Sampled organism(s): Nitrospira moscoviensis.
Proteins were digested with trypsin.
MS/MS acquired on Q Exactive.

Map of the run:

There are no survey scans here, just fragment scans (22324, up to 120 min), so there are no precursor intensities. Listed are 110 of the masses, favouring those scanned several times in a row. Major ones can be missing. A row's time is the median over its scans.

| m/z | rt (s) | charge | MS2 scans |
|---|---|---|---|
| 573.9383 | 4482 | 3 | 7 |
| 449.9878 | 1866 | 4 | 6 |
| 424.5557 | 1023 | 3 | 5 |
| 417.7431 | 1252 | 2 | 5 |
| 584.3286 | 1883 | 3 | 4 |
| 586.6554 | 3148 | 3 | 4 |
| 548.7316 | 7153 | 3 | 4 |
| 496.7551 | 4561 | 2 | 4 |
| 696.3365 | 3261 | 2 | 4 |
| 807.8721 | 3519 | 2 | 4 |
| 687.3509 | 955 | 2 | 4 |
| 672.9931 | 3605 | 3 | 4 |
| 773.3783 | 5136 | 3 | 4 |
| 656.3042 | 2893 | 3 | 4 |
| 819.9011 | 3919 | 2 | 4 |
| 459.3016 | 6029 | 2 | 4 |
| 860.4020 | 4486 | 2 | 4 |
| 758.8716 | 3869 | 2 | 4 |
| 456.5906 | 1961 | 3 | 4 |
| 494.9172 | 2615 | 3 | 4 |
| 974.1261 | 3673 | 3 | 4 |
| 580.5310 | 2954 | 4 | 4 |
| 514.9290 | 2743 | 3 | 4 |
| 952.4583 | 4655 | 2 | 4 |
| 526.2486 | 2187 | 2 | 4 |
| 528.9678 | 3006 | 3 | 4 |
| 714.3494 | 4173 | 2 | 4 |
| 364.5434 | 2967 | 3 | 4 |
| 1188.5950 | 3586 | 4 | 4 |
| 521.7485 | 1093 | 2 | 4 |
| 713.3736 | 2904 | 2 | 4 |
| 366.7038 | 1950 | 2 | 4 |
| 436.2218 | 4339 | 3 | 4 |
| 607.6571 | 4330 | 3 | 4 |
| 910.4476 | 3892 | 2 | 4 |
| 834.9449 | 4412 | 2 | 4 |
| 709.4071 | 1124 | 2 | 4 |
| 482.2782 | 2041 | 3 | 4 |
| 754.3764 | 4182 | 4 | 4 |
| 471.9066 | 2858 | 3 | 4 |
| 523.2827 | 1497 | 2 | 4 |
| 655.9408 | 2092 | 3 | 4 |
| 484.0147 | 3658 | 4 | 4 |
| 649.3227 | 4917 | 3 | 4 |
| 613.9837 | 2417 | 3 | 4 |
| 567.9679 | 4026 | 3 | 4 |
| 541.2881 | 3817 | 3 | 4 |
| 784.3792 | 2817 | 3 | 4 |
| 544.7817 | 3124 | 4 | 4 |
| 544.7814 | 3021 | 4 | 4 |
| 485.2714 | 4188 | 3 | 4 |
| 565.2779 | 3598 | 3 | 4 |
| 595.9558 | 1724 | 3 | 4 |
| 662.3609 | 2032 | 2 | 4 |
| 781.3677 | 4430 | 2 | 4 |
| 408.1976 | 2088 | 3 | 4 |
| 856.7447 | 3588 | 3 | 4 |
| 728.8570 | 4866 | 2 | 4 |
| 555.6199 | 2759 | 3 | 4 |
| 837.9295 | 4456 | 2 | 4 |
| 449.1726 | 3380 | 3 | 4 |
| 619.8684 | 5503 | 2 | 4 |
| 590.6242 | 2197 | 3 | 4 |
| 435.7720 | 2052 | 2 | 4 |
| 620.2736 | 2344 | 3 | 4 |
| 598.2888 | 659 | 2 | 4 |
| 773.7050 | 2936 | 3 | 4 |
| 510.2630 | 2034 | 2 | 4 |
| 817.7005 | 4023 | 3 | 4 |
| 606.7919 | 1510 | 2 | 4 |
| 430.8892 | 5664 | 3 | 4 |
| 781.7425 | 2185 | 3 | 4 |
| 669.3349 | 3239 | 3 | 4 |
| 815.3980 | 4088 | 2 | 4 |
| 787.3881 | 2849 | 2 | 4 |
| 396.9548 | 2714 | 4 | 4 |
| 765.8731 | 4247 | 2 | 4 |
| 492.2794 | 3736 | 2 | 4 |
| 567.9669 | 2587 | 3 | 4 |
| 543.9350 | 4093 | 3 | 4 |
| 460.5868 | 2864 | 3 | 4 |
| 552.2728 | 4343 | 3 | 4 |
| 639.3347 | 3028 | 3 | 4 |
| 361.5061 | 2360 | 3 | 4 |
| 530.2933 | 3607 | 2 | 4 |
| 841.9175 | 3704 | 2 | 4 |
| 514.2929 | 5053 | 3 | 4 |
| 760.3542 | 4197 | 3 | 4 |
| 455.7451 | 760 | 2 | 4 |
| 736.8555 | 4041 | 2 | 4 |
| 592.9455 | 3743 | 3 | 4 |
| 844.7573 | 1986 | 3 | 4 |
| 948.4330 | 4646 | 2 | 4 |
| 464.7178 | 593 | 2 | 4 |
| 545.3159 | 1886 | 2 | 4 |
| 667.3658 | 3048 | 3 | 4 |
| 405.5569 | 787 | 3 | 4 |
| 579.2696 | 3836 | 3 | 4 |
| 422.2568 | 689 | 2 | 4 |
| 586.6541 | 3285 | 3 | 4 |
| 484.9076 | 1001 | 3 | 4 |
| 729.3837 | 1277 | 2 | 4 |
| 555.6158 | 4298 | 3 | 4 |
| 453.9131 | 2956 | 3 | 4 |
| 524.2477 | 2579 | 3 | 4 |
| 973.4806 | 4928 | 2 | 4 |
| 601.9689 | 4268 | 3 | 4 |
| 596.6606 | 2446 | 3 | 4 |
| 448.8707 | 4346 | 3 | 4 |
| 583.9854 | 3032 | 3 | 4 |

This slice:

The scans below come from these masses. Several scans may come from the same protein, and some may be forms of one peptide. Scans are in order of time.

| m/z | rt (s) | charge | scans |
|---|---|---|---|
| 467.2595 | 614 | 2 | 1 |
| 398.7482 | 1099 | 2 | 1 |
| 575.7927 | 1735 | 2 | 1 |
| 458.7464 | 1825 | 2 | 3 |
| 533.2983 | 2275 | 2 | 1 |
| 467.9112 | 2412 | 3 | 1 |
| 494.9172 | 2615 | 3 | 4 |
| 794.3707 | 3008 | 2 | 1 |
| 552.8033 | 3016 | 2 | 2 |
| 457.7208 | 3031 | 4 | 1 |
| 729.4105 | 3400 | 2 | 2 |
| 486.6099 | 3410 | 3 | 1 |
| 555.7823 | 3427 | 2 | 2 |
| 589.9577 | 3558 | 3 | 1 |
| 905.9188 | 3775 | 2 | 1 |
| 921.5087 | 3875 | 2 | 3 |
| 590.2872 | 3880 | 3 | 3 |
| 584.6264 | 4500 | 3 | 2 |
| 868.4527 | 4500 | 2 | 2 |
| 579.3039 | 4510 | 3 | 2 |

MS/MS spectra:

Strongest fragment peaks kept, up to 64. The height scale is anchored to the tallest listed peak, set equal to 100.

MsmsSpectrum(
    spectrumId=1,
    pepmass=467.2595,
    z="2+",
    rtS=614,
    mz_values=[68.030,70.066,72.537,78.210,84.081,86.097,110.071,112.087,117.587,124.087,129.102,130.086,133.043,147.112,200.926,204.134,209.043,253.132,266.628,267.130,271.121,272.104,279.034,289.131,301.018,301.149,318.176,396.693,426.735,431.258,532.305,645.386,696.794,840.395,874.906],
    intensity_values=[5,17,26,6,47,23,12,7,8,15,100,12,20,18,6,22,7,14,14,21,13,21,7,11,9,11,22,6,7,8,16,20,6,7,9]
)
Best candidate: C(+57.02)KITLNGK
How sure: 99%
Fragment annotation:
84.081 immonium K-17
86.097 immonium L/I
129.102 y1-18
130.086 y1-17
133.043 a1
147.112 y1
204.134 y2
271.121 b2-18
272.104 b2-17
289.131 b2
301.149 y3-17
318.176 y3
431.258 y4
532.305 y5
645.386 y6

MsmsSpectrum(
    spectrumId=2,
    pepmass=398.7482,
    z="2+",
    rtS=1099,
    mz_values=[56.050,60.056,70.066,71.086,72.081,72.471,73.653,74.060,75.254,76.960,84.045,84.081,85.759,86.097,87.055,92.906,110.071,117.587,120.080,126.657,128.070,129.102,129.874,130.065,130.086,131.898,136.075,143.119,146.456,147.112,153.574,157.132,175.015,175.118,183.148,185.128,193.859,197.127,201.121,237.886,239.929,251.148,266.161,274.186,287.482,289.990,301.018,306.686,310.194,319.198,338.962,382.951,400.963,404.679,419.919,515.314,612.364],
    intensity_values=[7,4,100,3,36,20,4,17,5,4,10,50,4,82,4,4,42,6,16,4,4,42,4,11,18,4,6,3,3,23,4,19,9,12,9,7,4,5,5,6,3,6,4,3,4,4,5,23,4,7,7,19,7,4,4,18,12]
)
Best candidate: LAPPVTAK
How sure: 95%
Fragment annotation:
70.066 immonium P
72.081 immonium V
74.060 immonium T
84.081 immonium K-17
86.097 immonium L/I
129.102 y1-18
130.086 y1-17
147.112 y1
157.132 a2
185.128 b2
197.127 PV internal
201.121 y2-17
306.686 y6^2
319.198 y3
515.314 y5
612.364 y6

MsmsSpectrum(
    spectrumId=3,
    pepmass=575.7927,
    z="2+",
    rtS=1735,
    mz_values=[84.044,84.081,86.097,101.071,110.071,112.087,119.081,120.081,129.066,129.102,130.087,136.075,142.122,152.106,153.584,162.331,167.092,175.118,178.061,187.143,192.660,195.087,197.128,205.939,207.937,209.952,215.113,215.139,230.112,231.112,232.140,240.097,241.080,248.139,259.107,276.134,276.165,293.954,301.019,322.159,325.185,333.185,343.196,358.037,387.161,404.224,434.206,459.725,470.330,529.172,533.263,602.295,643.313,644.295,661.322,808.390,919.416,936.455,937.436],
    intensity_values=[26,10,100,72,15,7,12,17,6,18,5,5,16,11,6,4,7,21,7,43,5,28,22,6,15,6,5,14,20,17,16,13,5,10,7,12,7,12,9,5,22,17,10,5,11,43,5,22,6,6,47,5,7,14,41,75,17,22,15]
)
Best candidate: LTQFQEATGR
How sure: 99%
Fragment annotation:
84.044 immonium E-18
86.097 immonium L/I
101.071 immonium Q
112.087 immonium R-17
120.081 immonium F
175.118 y1
187.143 a2
197.128 b2-18
215.113 y2-17
215.139 b2
230.112 TQ internal
232.140 y2
248.139 QF-28 internal
276.134 QF internal
322.159 y6-18^2
325.185 b3-18
333.185 y3
343.196 b3
404.224 y4
459.725 y8-18^2
533.263 y5
643.313 y6-18
644.295 y6-17
661.322 y6
808.390 y7
919.416 y8-17
936.455 y8

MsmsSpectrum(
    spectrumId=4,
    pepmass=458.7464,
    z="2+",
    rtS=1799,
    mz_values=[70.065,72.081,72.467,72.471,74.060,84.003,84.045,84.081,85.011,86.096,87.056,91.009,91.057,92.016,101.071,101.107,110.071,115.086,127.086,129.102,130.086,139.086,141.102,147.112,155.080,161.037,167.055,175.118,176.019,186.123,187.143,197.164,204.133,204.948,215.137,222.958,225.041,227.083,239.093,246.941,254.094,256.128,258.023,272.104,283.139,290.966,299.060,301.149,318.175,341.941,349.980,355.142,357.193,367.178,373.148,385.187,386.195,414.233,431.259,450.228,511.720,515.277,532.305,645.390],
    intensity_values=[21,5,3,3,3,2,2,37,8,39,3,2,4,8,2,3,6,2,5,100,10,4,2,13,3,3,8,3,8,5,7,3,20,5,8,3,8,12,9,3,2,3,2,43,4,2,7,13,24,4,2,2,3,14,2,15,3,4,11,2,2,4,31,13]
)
Relative to scan 1, the neutral mass is about 17.03 Da lighter. The peaks in common include that scan's y1, y2, y3, y4, y5 and y6. Shifted by that mass: scan 1's b2 to 272.104.
Best candidate: C(+39.99)KITLNGK
How sure: 75%
Competing matches: something else (25%)
Fragment annotation:
74.060 immonium T
84.081 immonium K-17
86.096 immonium L/I
87.056 immonium N
101.107 immonium K
129.102 y1-18
130.086 y1-17
147.112 y1
186.123 y2-18
187.143 IT-28 internal
204.133 y2
215.137 IT internal
254.094 b2-18
272.104 b2
301.149 y3-17
318.175 y3
357.193 a3
367.178 b3-18
385.187 b3
414.233 y4-17
431.259 y4
515.277 y5-17
532.305 y5
645.390 y6

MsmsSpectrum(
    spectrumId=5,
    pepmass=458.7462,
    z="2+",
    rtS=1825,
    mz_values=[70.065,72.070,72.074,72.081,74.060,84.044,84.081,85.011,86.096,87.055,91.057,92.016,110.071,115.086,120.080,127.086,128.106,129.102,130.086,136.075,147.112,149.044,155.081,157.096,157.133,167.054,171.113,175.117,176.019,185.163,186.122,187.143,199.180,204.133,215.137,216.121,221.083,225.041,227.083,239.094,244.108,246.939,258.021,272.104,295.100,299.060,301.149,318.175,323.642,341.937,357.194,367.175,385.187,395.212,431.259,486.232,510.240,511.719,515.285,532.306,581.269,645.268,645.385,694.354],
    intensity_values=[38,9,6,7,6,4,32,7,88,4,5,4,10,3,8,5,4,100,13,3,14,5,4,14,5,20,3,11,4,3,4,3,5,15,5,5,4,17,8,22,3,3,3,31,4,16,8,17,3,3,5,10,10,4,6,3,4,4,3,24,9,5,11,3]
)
Against scan 1, this peptide measures about 17.03 Da lighter. Shared peaks include that scan's y1, y2, y3, y4, y5 and y6. Moved by the same mass: that scan's b2 to 272.104.
Best candidate: C(+39.99)KITLNGK
How sure: 75%
Competing matches: something else (25%)
Fragment annotation:
74.060 immonium T
84.081 immonium K-17
86.096 immonium L/I
87.055 immonium N
129.102 y1-18
130.086 y1-17
147.112 y1
186.122 y2-18
204.133 y2
244.108 a2
272.104 b2
301.149 y3-17
318.175 y3
357.194 a3
367.175 b3-18
385.187 b3
431.259 y4
486.232 b4
515.285 y5-17
532.306 y5
645.385 y6

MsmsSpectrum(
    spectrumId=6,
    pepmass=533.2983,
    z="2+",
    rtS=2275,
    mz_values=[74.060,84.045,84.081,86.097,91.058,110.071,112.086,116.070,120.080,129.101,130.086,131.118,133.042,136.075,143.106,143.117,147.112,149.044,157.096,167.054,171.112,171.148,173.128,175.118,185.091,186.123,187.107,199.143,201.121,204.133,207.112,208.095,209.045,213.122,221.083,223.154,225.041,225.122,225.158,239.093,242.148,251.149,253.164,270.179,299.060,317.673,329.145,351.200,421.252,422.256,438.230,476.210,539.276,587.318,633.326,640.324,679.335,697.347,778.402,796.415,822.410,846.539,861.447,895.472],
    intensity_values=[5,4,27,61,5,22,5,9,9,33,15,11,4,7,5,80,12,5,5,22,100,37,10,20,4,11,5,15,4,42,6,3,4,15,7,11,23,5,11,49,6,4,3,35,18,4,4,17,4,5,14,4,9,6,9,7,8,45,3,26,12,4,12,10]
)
Best candidate: AVVVGTTSFGK
How sure: 99%
Fragment annotation:
74.060 immonium T
84.081 immonium K-17
120.080 immonium F
129.101 y1-18
130.086 y1-17
143.117 a2
147.112 y1
157.096 VG internal
171.112 b2
171.148 VV-28 internal
186.123 y2-18
187.107 y2-17
199.143 VV internal
204.133 y2
270.179 b3
351.200 y3
438.230 y4
539.276 y5
640.324 y6
679.335 y7-18
697.347 y7
778.402 y8-18
796.415 y8

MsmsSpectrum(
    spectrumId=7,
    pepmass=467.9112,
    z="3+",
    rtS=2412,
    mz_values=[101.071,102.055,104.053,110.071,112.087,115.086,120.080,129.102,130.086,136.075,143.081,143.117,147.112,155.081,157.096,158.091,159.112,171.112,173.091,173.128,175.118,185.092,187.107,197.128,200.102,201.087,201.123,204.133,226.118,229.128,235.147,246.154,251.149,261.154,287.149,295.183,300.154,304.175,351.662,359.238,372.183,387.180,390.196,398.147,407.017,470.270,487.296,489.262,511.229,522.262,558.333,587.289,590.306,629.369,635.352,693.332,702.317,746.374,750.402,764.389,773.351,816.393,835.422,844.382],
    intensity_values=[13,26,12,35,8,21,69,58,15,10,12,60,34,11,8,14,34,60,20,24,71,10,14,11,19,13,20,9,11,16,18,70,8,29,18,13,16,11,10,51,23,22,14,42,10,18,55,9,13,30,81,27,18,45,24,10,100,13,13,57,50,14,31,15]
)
Best candidate: FRAPDDAAAQLAR
How sure: 99%
Fragment annotation:
101.071 immonium Q
112.087 immonium R-17
115.086 AA-28 internal
120.080 immonium F
143.081 AA internal
158.091 y1-17
175.118 y1
200.102 AQ internal
229.128 y2-17
246.154 y2
287.149 b2-17
304.175 b2
351.662 b6^2
359.238 y3
387.180 b7^2
470.270 y4-17
487.296 y4
558.333 y5
587.289 b5
629.369 y6
702.317 b6
773.351 b7
816.393 a8
844.382 b8
Probable second peptide in the scan: VAELFEAR/2 at m/z 467.75, with b2 171.112, b3 300.154, y4 522.262, y6 764.389, y7 835.422

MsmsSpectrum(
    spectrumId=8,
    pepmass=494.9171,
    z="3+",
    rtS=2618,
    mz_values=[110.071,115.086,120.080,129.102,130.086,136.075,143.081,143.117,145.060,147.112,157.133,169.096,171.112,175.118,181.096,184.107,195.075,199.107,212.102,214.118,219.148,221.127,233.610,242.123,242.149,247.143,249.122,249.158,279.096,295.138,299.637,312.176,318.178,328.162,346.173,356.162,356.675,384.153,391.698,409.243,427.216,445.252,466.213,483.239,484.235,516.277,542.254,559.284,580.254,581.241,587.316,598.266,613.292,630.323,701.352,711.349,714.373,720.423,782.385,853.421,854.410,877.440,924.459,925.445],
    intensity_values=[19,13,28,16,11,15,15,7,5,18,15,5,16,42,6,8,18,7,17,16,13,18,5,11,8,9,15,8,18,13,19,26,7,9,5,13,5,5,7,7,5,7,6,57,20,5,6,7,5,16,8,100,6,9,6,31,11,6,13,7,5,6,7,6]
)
Best candidate: NPTFVAAALN(+0.98)GNHR
How sure: 99%
Fragment annotation:
110.071 immonium H
115.086 AA-28 internal
120.080 immonium F
143.081 AA internal
143.117 VA-28 internal
171.112 VA internal
175.118 y1
181.096 PT-18 internal
184.107 a2
195.075 b2-17
199.107 PT internal
212.102 b2
214.118 AAA internal
219.148 FV-28 internal
221.127 TF-28 internal
233.610 y4-17^2
242.123 y4^2
242.149 VAA internal
247.143 FV internal
249.122 TF internal
295.138 b3-18
299.637 y5^2
312.176 y2
318.178 FVA internal
328.162 PTF-18 internal
346.173 PTF internal
391.698 y7^2
427.216 y8^2
466.213 y4-17
483.239 y4
516.277 PTFVA internal
542.254 b5-17
559.284 b5
581.241 y5-17
587.316 PTFVAA internal
598.266 y5
613.292 b6-17
630.323 b6
701.352 b7
711.349 y6
782.385 y7
853.421 y8
924.459 y9

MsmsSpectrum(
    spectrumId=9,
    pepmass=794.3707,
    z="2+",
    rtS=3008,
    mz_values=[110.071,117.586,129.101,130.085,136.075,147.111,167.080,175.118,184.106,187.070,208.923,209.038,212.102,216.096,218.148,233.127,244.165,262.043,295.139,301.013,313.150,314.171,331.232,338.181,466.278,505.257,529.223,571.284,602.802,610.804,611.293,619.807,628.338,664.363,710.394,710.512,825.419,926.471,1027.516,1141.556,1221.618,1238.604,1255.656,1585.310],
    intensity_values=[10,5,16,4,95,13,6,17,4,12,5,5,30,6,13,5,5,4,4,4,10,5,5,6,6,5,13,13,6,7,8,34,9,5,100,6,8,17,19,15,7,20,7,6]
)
Best candidate: ADYPNTTDPFKYR
How sure: 99%
Fragment annotation:
136.075 immonium Y
175.118 y1
184.106 PN-28 internal
187.070 b2
212.102 PN internal
216.096 NT internal
295.139 PNT-18 internal
313.150 PNT internal
338.181 y2
466.278 y3
505.257 y8-18^2
529.223 PNTTD internal
571.284 y9^2
610.804 y10-18^2
611.293 y10-17^2
619.807 y10^2
710.394 y5
825.419 y6
926.471 y7
1027.516 y8
1141.556 y9
1238.604 y10

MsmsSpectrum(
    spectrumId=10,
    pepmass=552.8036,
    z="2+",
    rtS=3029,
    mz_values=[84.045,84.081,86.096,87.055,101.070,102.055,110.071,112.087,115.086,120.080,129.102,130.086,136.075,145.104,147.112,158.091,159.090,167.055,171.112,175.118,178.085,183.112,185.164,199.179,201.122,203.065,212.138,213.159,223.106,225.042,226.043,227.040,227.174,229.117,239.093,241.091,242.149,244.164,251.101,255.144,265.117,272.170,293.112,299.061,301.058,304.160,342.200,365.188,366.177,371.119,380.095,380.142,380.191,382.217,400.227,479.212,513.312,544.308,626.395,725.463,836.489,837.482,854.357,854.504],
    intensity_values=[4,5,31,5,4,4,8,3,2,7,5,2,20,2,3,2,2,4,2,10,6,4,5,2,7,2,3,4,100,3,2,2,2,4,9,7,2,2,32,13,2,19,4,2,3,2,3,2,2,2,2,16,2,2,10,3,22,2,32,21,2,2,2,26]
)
Best candidate: SYEVLLQPR
How sure: 99%
Fragment annotation:
84.045 immonium E-18
86.096 immonium L/I
101.070 immonium Q
102.055 immonium E
112.087 immonium R-17
136.075 immonium Y
158.091 y1-17
175.118 y1
185.164 VL-28 internal
199.179 LL-28 internal
201.122 EV-28 internal
213.159 VL internal
223.106 a2
227.174 LL internal
229.117 EV internal
242.149 LQ internal
251.101 b2
255.144 y2-17
265.117 YE-28 internal
272.170 y2
293.112 YE internal
342.200 EVL internal
380.142 b3
382.217 y3-18
400.227 y3
479.212 b4
513.312 y4
626.395 y5
725.463 y6
836.489 y7-18
837.482 y7-17
854.504 y7

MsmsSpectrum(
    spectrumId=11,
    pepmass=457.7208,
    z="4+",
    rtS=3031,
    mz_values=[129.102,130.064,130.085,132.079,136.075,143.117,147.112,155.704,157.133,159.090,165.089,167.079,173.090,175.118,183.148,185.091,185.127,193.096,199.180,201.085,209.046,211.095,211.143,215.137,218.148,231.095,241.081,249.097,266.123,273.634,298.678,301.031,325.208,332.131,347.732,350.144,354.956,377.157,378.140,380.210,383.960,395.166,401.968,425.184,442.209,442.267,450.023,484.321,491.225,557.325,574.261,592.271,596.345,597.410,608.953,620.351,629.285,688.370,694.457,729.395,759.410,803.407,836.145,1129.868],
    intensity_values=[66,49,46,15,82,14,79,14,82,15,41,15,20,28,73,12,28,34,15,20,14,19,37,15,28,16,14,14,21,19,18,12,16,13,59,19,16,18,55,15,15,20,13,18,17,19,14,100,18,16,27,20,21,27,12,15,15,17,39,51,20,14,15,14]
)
Best candidate: QEHITAEEMYHQLAK
How sure: 90%
Fragment annotation:
129.102 y1-18
130.085 y1-17
136.075 immonium Y
147.112 y1
218.148 y2
241.081 b2-17
298.678 y5^2
377.157 b3-18
378.140 b3-17
380.210 y6^2
395.166 b3
442.267 y4-17
491.225 b4-17
592.271 b5-17
596.345 y5
759.410 y6

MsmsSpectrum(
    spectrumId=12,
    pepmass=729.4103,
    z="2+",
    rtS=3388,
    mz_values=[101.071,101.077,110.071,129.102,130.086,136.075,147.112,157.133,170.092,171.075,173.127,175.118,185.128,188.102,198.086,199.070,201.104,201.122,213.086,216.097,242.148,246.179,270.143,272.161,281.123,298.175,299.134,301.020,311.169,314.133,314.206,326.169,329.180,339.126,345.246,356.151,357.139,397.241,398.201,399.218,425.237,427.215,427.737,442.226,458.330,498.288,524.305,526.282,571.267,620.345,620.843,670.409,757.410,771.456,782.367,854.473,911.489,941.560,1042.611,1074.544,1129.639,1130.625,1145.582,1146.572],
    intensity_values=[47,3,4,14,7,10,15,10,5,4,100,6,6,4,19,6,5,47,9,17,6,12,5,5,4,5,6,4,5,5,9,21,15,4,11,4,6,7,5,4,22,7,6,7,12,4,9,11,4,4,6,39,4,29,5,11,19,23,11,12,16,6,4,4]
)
Best candidate: SIQSTGITPDIVVK
How sure: 99%
Fragment annotation:
101.071 immonium Q
129.102 y1-18
130.086 y1-17
147.112 y1
173.127 a2
188.102 QS-28 internal
198.086 QS-18 internal
201.122 b2
213.086 PD internal
216.097 QS internal
242.148 IQ internal
246.179 y2
272.161 TGI internal
311.169 b3-18
314.133 TPD internal
326.169 PDI internal
329.180 b3
345.246 y3
398.201 b4-18
425.237 PDIV internal
427.215 ITPD internal
458.330 y4
524.305 PDIVV internal
620.345 y12-18^2
620.843 y12-17^2
670.409 y6
771.456 y7
941.560 y9
1042.611 y10
1129.639 y11
Probable second peptide in the scan: TVLAYGPPAETIAR/2 at m/z 729.90, with y1 175.118, b3 314.206, y8 854.473, y9 911.489, y10 1074.544, y11 1145.582

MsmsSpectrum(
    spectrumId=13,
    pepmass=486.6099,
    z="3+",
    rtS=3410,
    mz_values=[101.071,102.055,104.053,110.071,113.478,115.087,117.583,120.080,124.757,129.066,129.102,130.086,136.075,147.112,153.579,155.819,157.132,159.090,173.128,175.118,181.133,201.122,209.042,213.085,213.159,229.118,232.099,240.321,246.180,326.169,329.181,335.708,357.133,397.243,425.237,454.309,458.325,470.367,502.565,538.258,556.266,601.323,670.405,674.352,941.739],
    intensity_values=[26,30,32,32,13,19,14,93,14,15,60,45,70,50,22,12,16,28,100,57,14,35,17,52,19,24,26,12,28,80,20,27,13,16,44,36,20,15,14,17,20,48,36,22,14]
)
The same neutral mass as scan 12, at another charge and at about the same time. Recurring here: that scan's b2, b3, y1, y2 and y6.
Best candidate: SIQSTGITPDIVVK
How sure: 99%
Fragment annotation:
101.071 immonium Q
129.102 y1-18
130.086 y1-17
147.112 y1
173.128 y3^2
201.122 b2
246.180 y2
326.169 PDI internal
329.181 b3
335.708 y6^2
425.237 PDIV internal
556.266 b6-18
670.405 y6

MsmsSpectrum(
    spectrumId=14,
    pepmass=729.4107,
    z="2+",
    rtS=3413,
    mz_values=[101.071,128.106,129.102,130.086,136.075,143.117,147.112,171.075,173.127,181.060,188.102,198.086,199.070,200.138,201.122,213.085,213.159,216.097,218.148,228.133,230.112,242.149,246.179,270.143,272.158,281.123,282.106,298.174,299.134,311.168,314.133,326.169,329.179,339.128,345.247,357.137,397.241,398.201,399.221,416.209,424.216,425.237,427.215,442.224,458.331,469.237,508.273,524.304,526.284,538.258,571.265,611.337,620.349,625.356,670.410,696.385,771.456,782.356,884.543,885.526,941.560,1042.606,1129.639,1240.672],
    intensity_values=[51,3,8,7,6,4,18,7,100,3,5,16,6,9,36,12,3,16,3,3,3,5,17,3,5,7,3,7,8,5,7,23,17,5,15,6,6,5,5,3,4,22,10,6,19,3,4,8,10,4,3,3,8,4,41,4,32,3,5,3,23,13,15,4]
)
Same precursor as scan 12 and at about the same time. Shared peaks include scan 12's y2, y3, y4, y6, y7, y9, y10 and y11.
Best candidate: SIQSTGITPDIVVK
How sure: 99%
Fragment annotation:
101.071 immonium Q
129.102 y1-18
130.086 y1-17
147.112 y1
173.127 a2
188.102 QS-28 internal
198.086 QS-18 internal
201.122 b2
213.085 PD internal
213.159 IV internal
216.097 QS internal
242.149 IQ internal
246.179 y2
272.158 TGI internal
311.168 b3-18
314.133 TPD internal
326.169 PDI internal
329.179 b3
345.247 y3
398.201 b4-18
416.209 b4
425.237 PDIV internal
427.215 ITPD internal
458.331 y4
524.304 PDIVV internal
620.349 y12-18^2
670.410 y6
771.456 y7
884.543 y8
941.560 y9
1042.606 y10
1129.639 y11
1240.672 y12-17

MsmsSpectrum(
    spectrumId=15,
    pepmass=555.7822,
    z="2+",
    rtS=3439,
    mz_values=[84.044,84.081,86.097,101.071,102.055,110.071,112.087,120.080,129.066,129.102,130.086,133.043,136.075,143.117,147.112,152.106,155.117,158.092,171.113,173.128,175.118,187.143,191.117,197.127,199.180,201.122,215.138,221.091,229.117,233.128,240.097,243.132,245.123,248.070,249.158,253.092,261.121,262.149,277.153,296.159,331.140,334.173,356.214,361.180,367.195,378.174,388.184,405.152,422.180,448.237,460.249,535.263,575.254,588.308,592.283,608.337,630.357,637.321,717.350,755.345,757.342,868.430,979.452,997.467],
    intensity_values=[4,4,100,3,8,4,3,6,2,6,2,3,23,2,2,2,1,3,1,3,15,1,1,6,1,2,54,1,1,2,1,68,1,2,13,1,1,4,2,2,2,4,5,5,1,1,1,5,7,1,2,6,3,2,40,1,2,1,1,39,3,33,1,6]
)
Best candidate: LELYGLC(+57.02)SR
How sure: 99%
Fragment annotation:
84.044 immonium E-18
86.097 immonium L/I
102.055 immonium E
112.087 immonium R-17
133.043 immonium C(cam)
136.075 immonium Y
143.117 GL-28 internal
158.092 y1-17
171.113 GL internal
175.118 y1
215.138 a2
221.091 YG internal
243.132 b2
245.123 y2-17
248.070 C(+57.02)S internal
249.158 LY-28 internal
262.149 y2
277.153 LY internal
331.140 GLC(+57.02) internal
334.173 LYG internal
356.214 b3
378.174 y6^2
405.152 y3-17
422.180 y3
535.263 y4
575.254 y5-17
592.283 y5
755.345 y6
868.430 y7
979.452 y8-18
997.467 y8

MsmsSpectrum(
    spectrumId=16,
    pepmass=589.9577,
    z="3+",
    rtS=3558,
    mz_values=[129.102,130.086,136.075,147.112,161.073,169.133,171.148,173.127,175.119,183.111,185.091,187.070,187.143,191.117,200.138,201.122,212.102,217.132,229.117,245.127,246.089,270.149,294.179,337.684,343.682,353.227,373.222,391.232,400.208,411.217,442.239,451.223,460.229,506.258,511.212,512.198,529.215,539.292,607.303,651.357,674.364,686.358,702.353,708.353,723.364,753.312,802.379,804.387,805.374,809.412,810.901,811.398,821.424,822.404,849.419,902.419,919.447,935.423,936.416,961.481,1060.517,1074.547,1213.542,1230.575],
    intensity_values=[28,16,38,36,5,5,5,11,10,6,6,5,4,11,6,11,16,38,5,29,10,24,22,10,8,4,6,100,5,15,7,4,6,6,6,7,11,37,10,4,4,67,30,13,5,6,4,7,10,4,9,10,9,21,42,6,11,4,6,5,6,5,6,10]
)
Best candidate: FPVRADYPNTTDPFK
How sure: 99%
Fragment annotation:
129.102 y1-18
130.086 y1-17
136.075 immonium Y
147.112 y1
187.070 AD internal
212.102 PN internal
217.132 a2
245.127 b2
294.179 y2
343.682 b6^2
353.227 PVR internal
373.222 y3-18
391.232 y3
442.239 VRAD internal
451.223 y8-18^2
460.229 y8^2
506.258 y4
539.292 PVRAD internal
607.303 y5
686.358 b6
702.353 PVRADY internal
708.353 y6
802.379 b14-18^2
804.387 y7-18
805.374 y7-17
810.901 y14^2
811.398 y14^2 M+1
821.424 a7
849.419 b7
902.419 y8-17
919.447 y8
1060.517 b9

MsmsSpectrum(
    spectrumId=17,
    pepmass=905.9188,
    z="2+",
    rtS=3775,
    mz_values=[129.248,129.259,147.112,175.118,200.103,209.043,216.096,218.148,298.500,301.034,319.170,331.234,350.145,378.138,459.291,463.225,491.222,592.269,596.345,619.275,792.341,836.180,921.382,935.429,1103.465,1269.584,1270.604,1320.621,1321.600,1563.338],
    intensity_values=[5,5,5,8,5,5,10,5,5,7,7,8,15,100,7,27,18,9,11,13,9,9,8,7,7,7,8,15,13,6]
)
Relative to scan 11, the neutral mass is about 17.03 Da lighter. Recurring here: scan 11's y1, y2 and y5. Shifted by that mass: scan 11's b3 to 378.138.
Best candidate: (-17.03)-QEHITAEEMYHQLAK
How sure: 99%
Fragment annotation:
147.112 y1
218.148 y2
331.234 y3
350.145 a3
378.138 b3
459.291 y4
463.225 a4
491.222 b4
592.269 b5
596.345 y5
792.341 b7
921.382 b8
1320.621 y11

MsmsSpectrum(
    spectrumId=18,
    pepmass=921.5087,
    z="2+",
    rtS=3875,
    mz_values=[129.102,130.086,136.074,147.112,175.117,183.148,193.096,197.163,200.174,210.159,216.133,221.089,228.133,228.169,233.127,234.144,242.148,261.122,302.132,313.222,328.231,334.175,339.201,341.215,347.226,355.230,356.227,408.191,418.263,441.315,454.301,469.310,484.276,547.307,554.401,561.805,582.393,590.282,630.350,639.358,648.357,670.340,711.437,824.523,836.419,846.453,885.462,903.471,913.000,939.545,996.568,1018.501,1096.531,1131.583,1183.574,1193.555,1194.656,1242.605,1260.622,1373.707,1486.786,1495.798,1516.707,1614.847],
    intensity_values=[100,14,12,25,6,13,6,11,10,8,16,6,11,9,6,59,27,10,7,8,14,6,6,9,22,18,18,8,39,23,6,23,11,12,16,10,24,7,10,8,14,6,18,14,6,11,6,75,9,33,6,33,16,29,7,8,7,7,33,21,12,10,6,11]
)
Best candidate: KVGALLELDGPTTEALSK
How sure: 99%
Fragment annotation:
129.102 y1-18
130.086 y1-17
147.112 y1
200.174 a2
210.159 b2-18
216.133 y2-18
228.133 VGA internal
228.169 b2
234.144 y2
242.148 GAL internal
302.132 TEA internal
328.231 a4
339.201 b4-17
341.215 VGAL internal
347.226 y3
355.230 GALL internal
356.227 b4
418.263 y4
441.315 a5
469.310 b5
547.307 y5
554.401 a6
582.393 b6
639.358 b13-18^2
648.357 y6
711.437 b7
824.523 b8
846.453 y8
885.462 y9-18
903.471 y9
913.000 p-17^2
939.545 b9
996.568 b10
1018.501 y10
1131.583 y11
1194.656 b12
1242.605 y12-18
1260.622 y12
1373.707 y13
1486.786 y14
1495.798 b15
1614.847 y16

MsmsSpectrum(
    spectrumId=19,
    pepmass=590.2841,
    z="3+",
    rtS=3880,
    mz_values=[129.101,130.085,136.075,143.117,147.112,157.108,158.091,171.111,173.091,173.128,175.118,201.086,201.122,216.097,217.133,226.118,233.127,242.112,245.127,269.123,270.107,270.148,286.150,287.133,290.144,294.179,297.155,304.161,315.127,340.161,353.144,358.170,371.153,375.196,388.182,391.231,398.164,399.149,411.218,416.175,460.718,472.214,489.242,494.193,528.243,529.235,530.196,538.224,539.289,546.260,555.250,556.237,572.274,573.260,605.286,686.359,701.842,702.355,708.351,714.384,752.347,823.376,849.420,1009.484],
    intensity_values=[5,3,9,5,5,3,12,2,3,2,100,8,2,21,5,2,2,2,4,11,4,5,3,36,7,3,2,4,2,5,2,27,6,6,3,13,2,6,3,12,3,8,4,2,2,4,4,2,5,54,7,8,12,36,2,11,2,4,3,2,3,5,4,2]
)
Compared with scan 16, the neutral mass is about 0.98 Da heavier. The peaks in common include scan 16's b2, b6, b7, y1, y2, y3 and y6. Moved by the same mass, divided by the ion's charge: scan 16's y8^2 to 460.718.
Best candidate: FPVRADYPN(+0.98)TTDPFK
How sure: 98%
Fragment annotation:
129.101 y1-18
130.085 y1-17
136.075 immonium Y
147.112 y1
217.133 a2
245.127 b2
294.179 y2
391.231 y3
460.718 y8^2
539.289 PVRAD internal
573.260 b10-17^2
686.359 b6
702.355 PVRADY internal
708.351 y6
823.376 y7
849.420 b7

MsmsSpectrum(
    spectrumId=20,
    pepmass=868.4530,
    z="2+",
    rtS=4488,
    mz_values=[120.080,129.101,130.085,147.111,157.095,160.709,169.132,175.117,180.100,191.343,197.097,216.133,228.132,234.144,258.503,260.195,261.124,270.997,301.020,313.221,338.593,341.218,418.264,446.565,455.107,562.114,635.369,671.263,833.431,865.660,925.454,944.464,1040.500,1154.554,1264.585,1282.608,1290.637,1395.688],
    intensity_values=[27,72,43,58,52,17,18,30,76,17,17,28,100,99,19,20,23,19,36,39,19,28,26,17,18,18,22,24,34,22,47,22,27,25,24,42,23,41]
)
Relative to scan 18, the neutral mass is about 106.11 Da lighter. The peaks in common include that scan's y1, y2 and y4.
Best candidate: VGALLELDGPTTEALSK plus a sodium ion in place of a proton (+21.982 Da), site not determined
How sure: 90%
Fragment annotation:
129.101 a2
130.085 y1-17
147.111 y1
157.095 b2
216.133 y2-18
228.132 b3
234.144 y2
313.221 a4
341.218 b4
418.264 y4
925.454 y9
1264.585 y12-18
1282.608 y12
1395.688 y13

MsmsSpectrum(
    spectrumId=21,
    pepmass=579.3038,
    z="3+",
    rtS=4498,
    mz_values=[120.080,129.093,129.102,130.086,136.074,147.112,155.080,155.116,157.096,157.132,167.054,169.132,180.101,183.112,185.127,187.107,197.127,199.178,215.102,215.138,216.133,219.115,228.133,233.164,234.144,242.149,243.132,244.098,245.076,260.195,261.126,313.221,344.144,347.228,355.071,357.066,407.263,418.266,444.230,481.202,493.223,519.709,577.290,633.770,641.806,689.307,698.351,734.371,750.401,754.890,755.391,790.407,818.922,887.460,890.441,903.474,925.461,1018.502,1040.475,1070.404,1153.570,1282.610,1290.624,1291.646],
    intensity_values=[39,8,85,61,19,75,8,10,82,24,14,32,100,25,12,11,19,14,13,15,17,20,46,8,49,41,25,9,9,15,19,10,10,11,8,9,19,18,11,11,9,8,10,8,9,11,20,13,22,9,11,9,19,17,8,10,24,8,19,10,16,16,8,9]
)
Same neutral mass as scan 20, in a different charge state and at about the same time. The peaks in common include scan 20's b2, b3, y1, y2, y4, y9 and y12.
Best candidate: VGALLELDGPTTEALSK plus a sodium ion in place of a proton (+21.982 Da), site not determined
How sure: 90%
Fragment annotation:
129.102 a2
130.086 y1-17
147.112 y1
155.080 GP internal
157.096 b2
157.132 AL-28 internal
185.127 AL internal
215.138 LE-28 internal
216.133 y2-18
228.133 b3
234.144 y2
242.149 GAL internal
243.132 LE internal
347.228 y3
418.266 y4
577.290 y11^2
641.806 y12^2
698.351 y13^2
754.890 y14^2
755.391 y14^2 M+1
790.407 y15^2
818.922 y16^2
925.461 y9
1040.475 y10
1153.570 y11
1282.610 y12

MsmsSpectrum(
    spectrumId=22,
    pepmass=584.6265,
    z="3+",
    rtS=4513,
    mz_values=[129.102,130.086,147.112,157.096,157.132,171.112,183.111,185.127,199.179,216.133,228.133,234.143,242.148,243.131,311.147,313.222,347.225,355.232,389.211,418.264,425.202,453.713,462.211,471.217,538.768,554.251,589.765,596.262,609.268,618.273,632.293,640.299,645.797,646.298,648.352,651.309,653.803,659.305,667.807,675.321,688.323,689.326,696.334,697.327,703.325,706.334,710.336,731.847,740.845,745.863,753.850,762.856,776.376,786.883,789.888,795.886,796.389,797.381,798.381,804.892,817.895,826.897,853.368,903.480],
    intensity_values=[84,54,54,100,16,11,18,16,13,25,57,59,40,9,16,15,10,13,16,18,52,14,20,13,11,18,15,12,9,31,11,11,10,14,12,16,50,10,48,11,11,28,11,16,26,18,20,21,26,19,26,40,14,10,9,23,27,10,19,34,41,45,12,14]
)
Relative to scan 20, this peptide measures about 15.97 Da heavier. Recurring here: that scan's b2, b3, y1, y2 and y4.
Best candidate: VGALLELDGPTTEALSK with a calcium ion in place of two protons (+37.947 Da); the site is not settled
How sure: 90%
Fragment annotation:
129.102 a2
130.086 y1-17
147.112 y1
157.096 b2
157.132 AL-28 internal
185.127 AL internal
216.133 y2-18
228.133 b3
234.143 y2
242.148 GAL internal
347.225 y3
355.232 GALL internal
418.264 y4
648.352 y6
697.327 y13-18^2
706.334 y13^2
817.895 y16-18^2
826.897 y16^2
903.480 y9

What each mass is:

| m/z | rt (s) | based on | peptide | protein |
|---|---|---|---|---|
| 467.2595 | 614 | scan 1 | C(+57.02)KITLNGK | cynS |
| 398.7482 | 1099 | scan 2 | LAPPVTAK | ctpA |
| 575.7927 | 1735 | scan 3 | LTQFQEATGR | ctpA |
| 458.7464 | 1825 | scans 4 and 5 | C(+39.99)KITLNGK (uncertain) | cynS, if the peptide is right |
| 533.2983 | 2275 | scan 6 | AVVVGTTSFGK | ctpA |
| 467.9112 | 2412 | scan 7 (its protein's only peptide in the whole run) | FRAPDDAAAQLAR | Glycoside hydrolase, family 57 (A0A0K2GH10) (rests on one peptide) |
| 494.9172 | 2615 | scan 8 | NPTFVAAALN(+0.98)GNHR | cynS |
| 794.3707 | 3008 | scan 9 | ADYPNTTDPFKYR | cynS |
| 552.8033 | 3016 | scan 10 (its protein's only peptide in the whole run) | SYEVLLQPR | Plasmid stabilization system protein (A0A0K2GB09) (rests on one peptide) |
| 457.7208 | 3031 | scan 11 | QEHITAEEMYHQLAK | fur |
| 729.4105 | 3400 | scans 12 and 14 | SIQSTGITPDIVVK | ctpA |
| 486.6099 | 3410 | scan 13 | SIQSTGITPDIVVK | ctpA |
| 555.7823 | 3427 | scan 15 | LELYGLC(+57.02)SR | fur |
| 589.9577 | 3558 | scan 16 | FPVRADYPNTTDPFK | cynS |
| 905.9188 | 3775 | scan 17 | (-17.03)-QEHITAEEMYHQLAK | fur |
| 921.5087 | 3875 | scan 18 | KVGALLELDGPTTEALSK | cynS |
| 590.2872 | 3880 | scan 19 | FPVRADYPN(+0.98)TTDPFK | cynS |
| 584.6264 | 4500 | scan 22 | VGALLELDGPTTEALSK plus a calcium ion in place of two protons (+37.947 Da), site not determined | cynS |
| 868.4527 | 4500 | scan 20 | VGALLELDGPTTEALSK and a sodium ion in place of a proton (+21.982 Da), position not fixed by the fragments | cynS |
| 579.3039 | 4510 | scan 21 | VGALLELDGPTTEALSK + a sodium ion in place of a proton (+21.982 Da) (site open) | cynS |

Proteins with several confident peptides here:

- Scans 1, 8, 9, 16, 18, 19, 20, 21 and 22: 6 peptides of Cyanate hydratase (cynS, A0A0K2GAS4). These scans cover residues 31-44, 52-86 and 132-139 of its 146 residues. Scans 4 and 5 may belong here too.
- Scans 2, 3, 6, 12, 13 and 14: 4 peptides of Carboxy-terminal-processing protease (ctpA, A0A0K2GG72). These scans cover residues 205-214, 311-321 and 350-371 of its 442 residues.
- Scans 11, 15 and 17: 2 peptides of Ferric uptake regulation protein (fur, A0A0K2G8T7). These scans cover residues 36-50 and 132-140 of its 143 residues.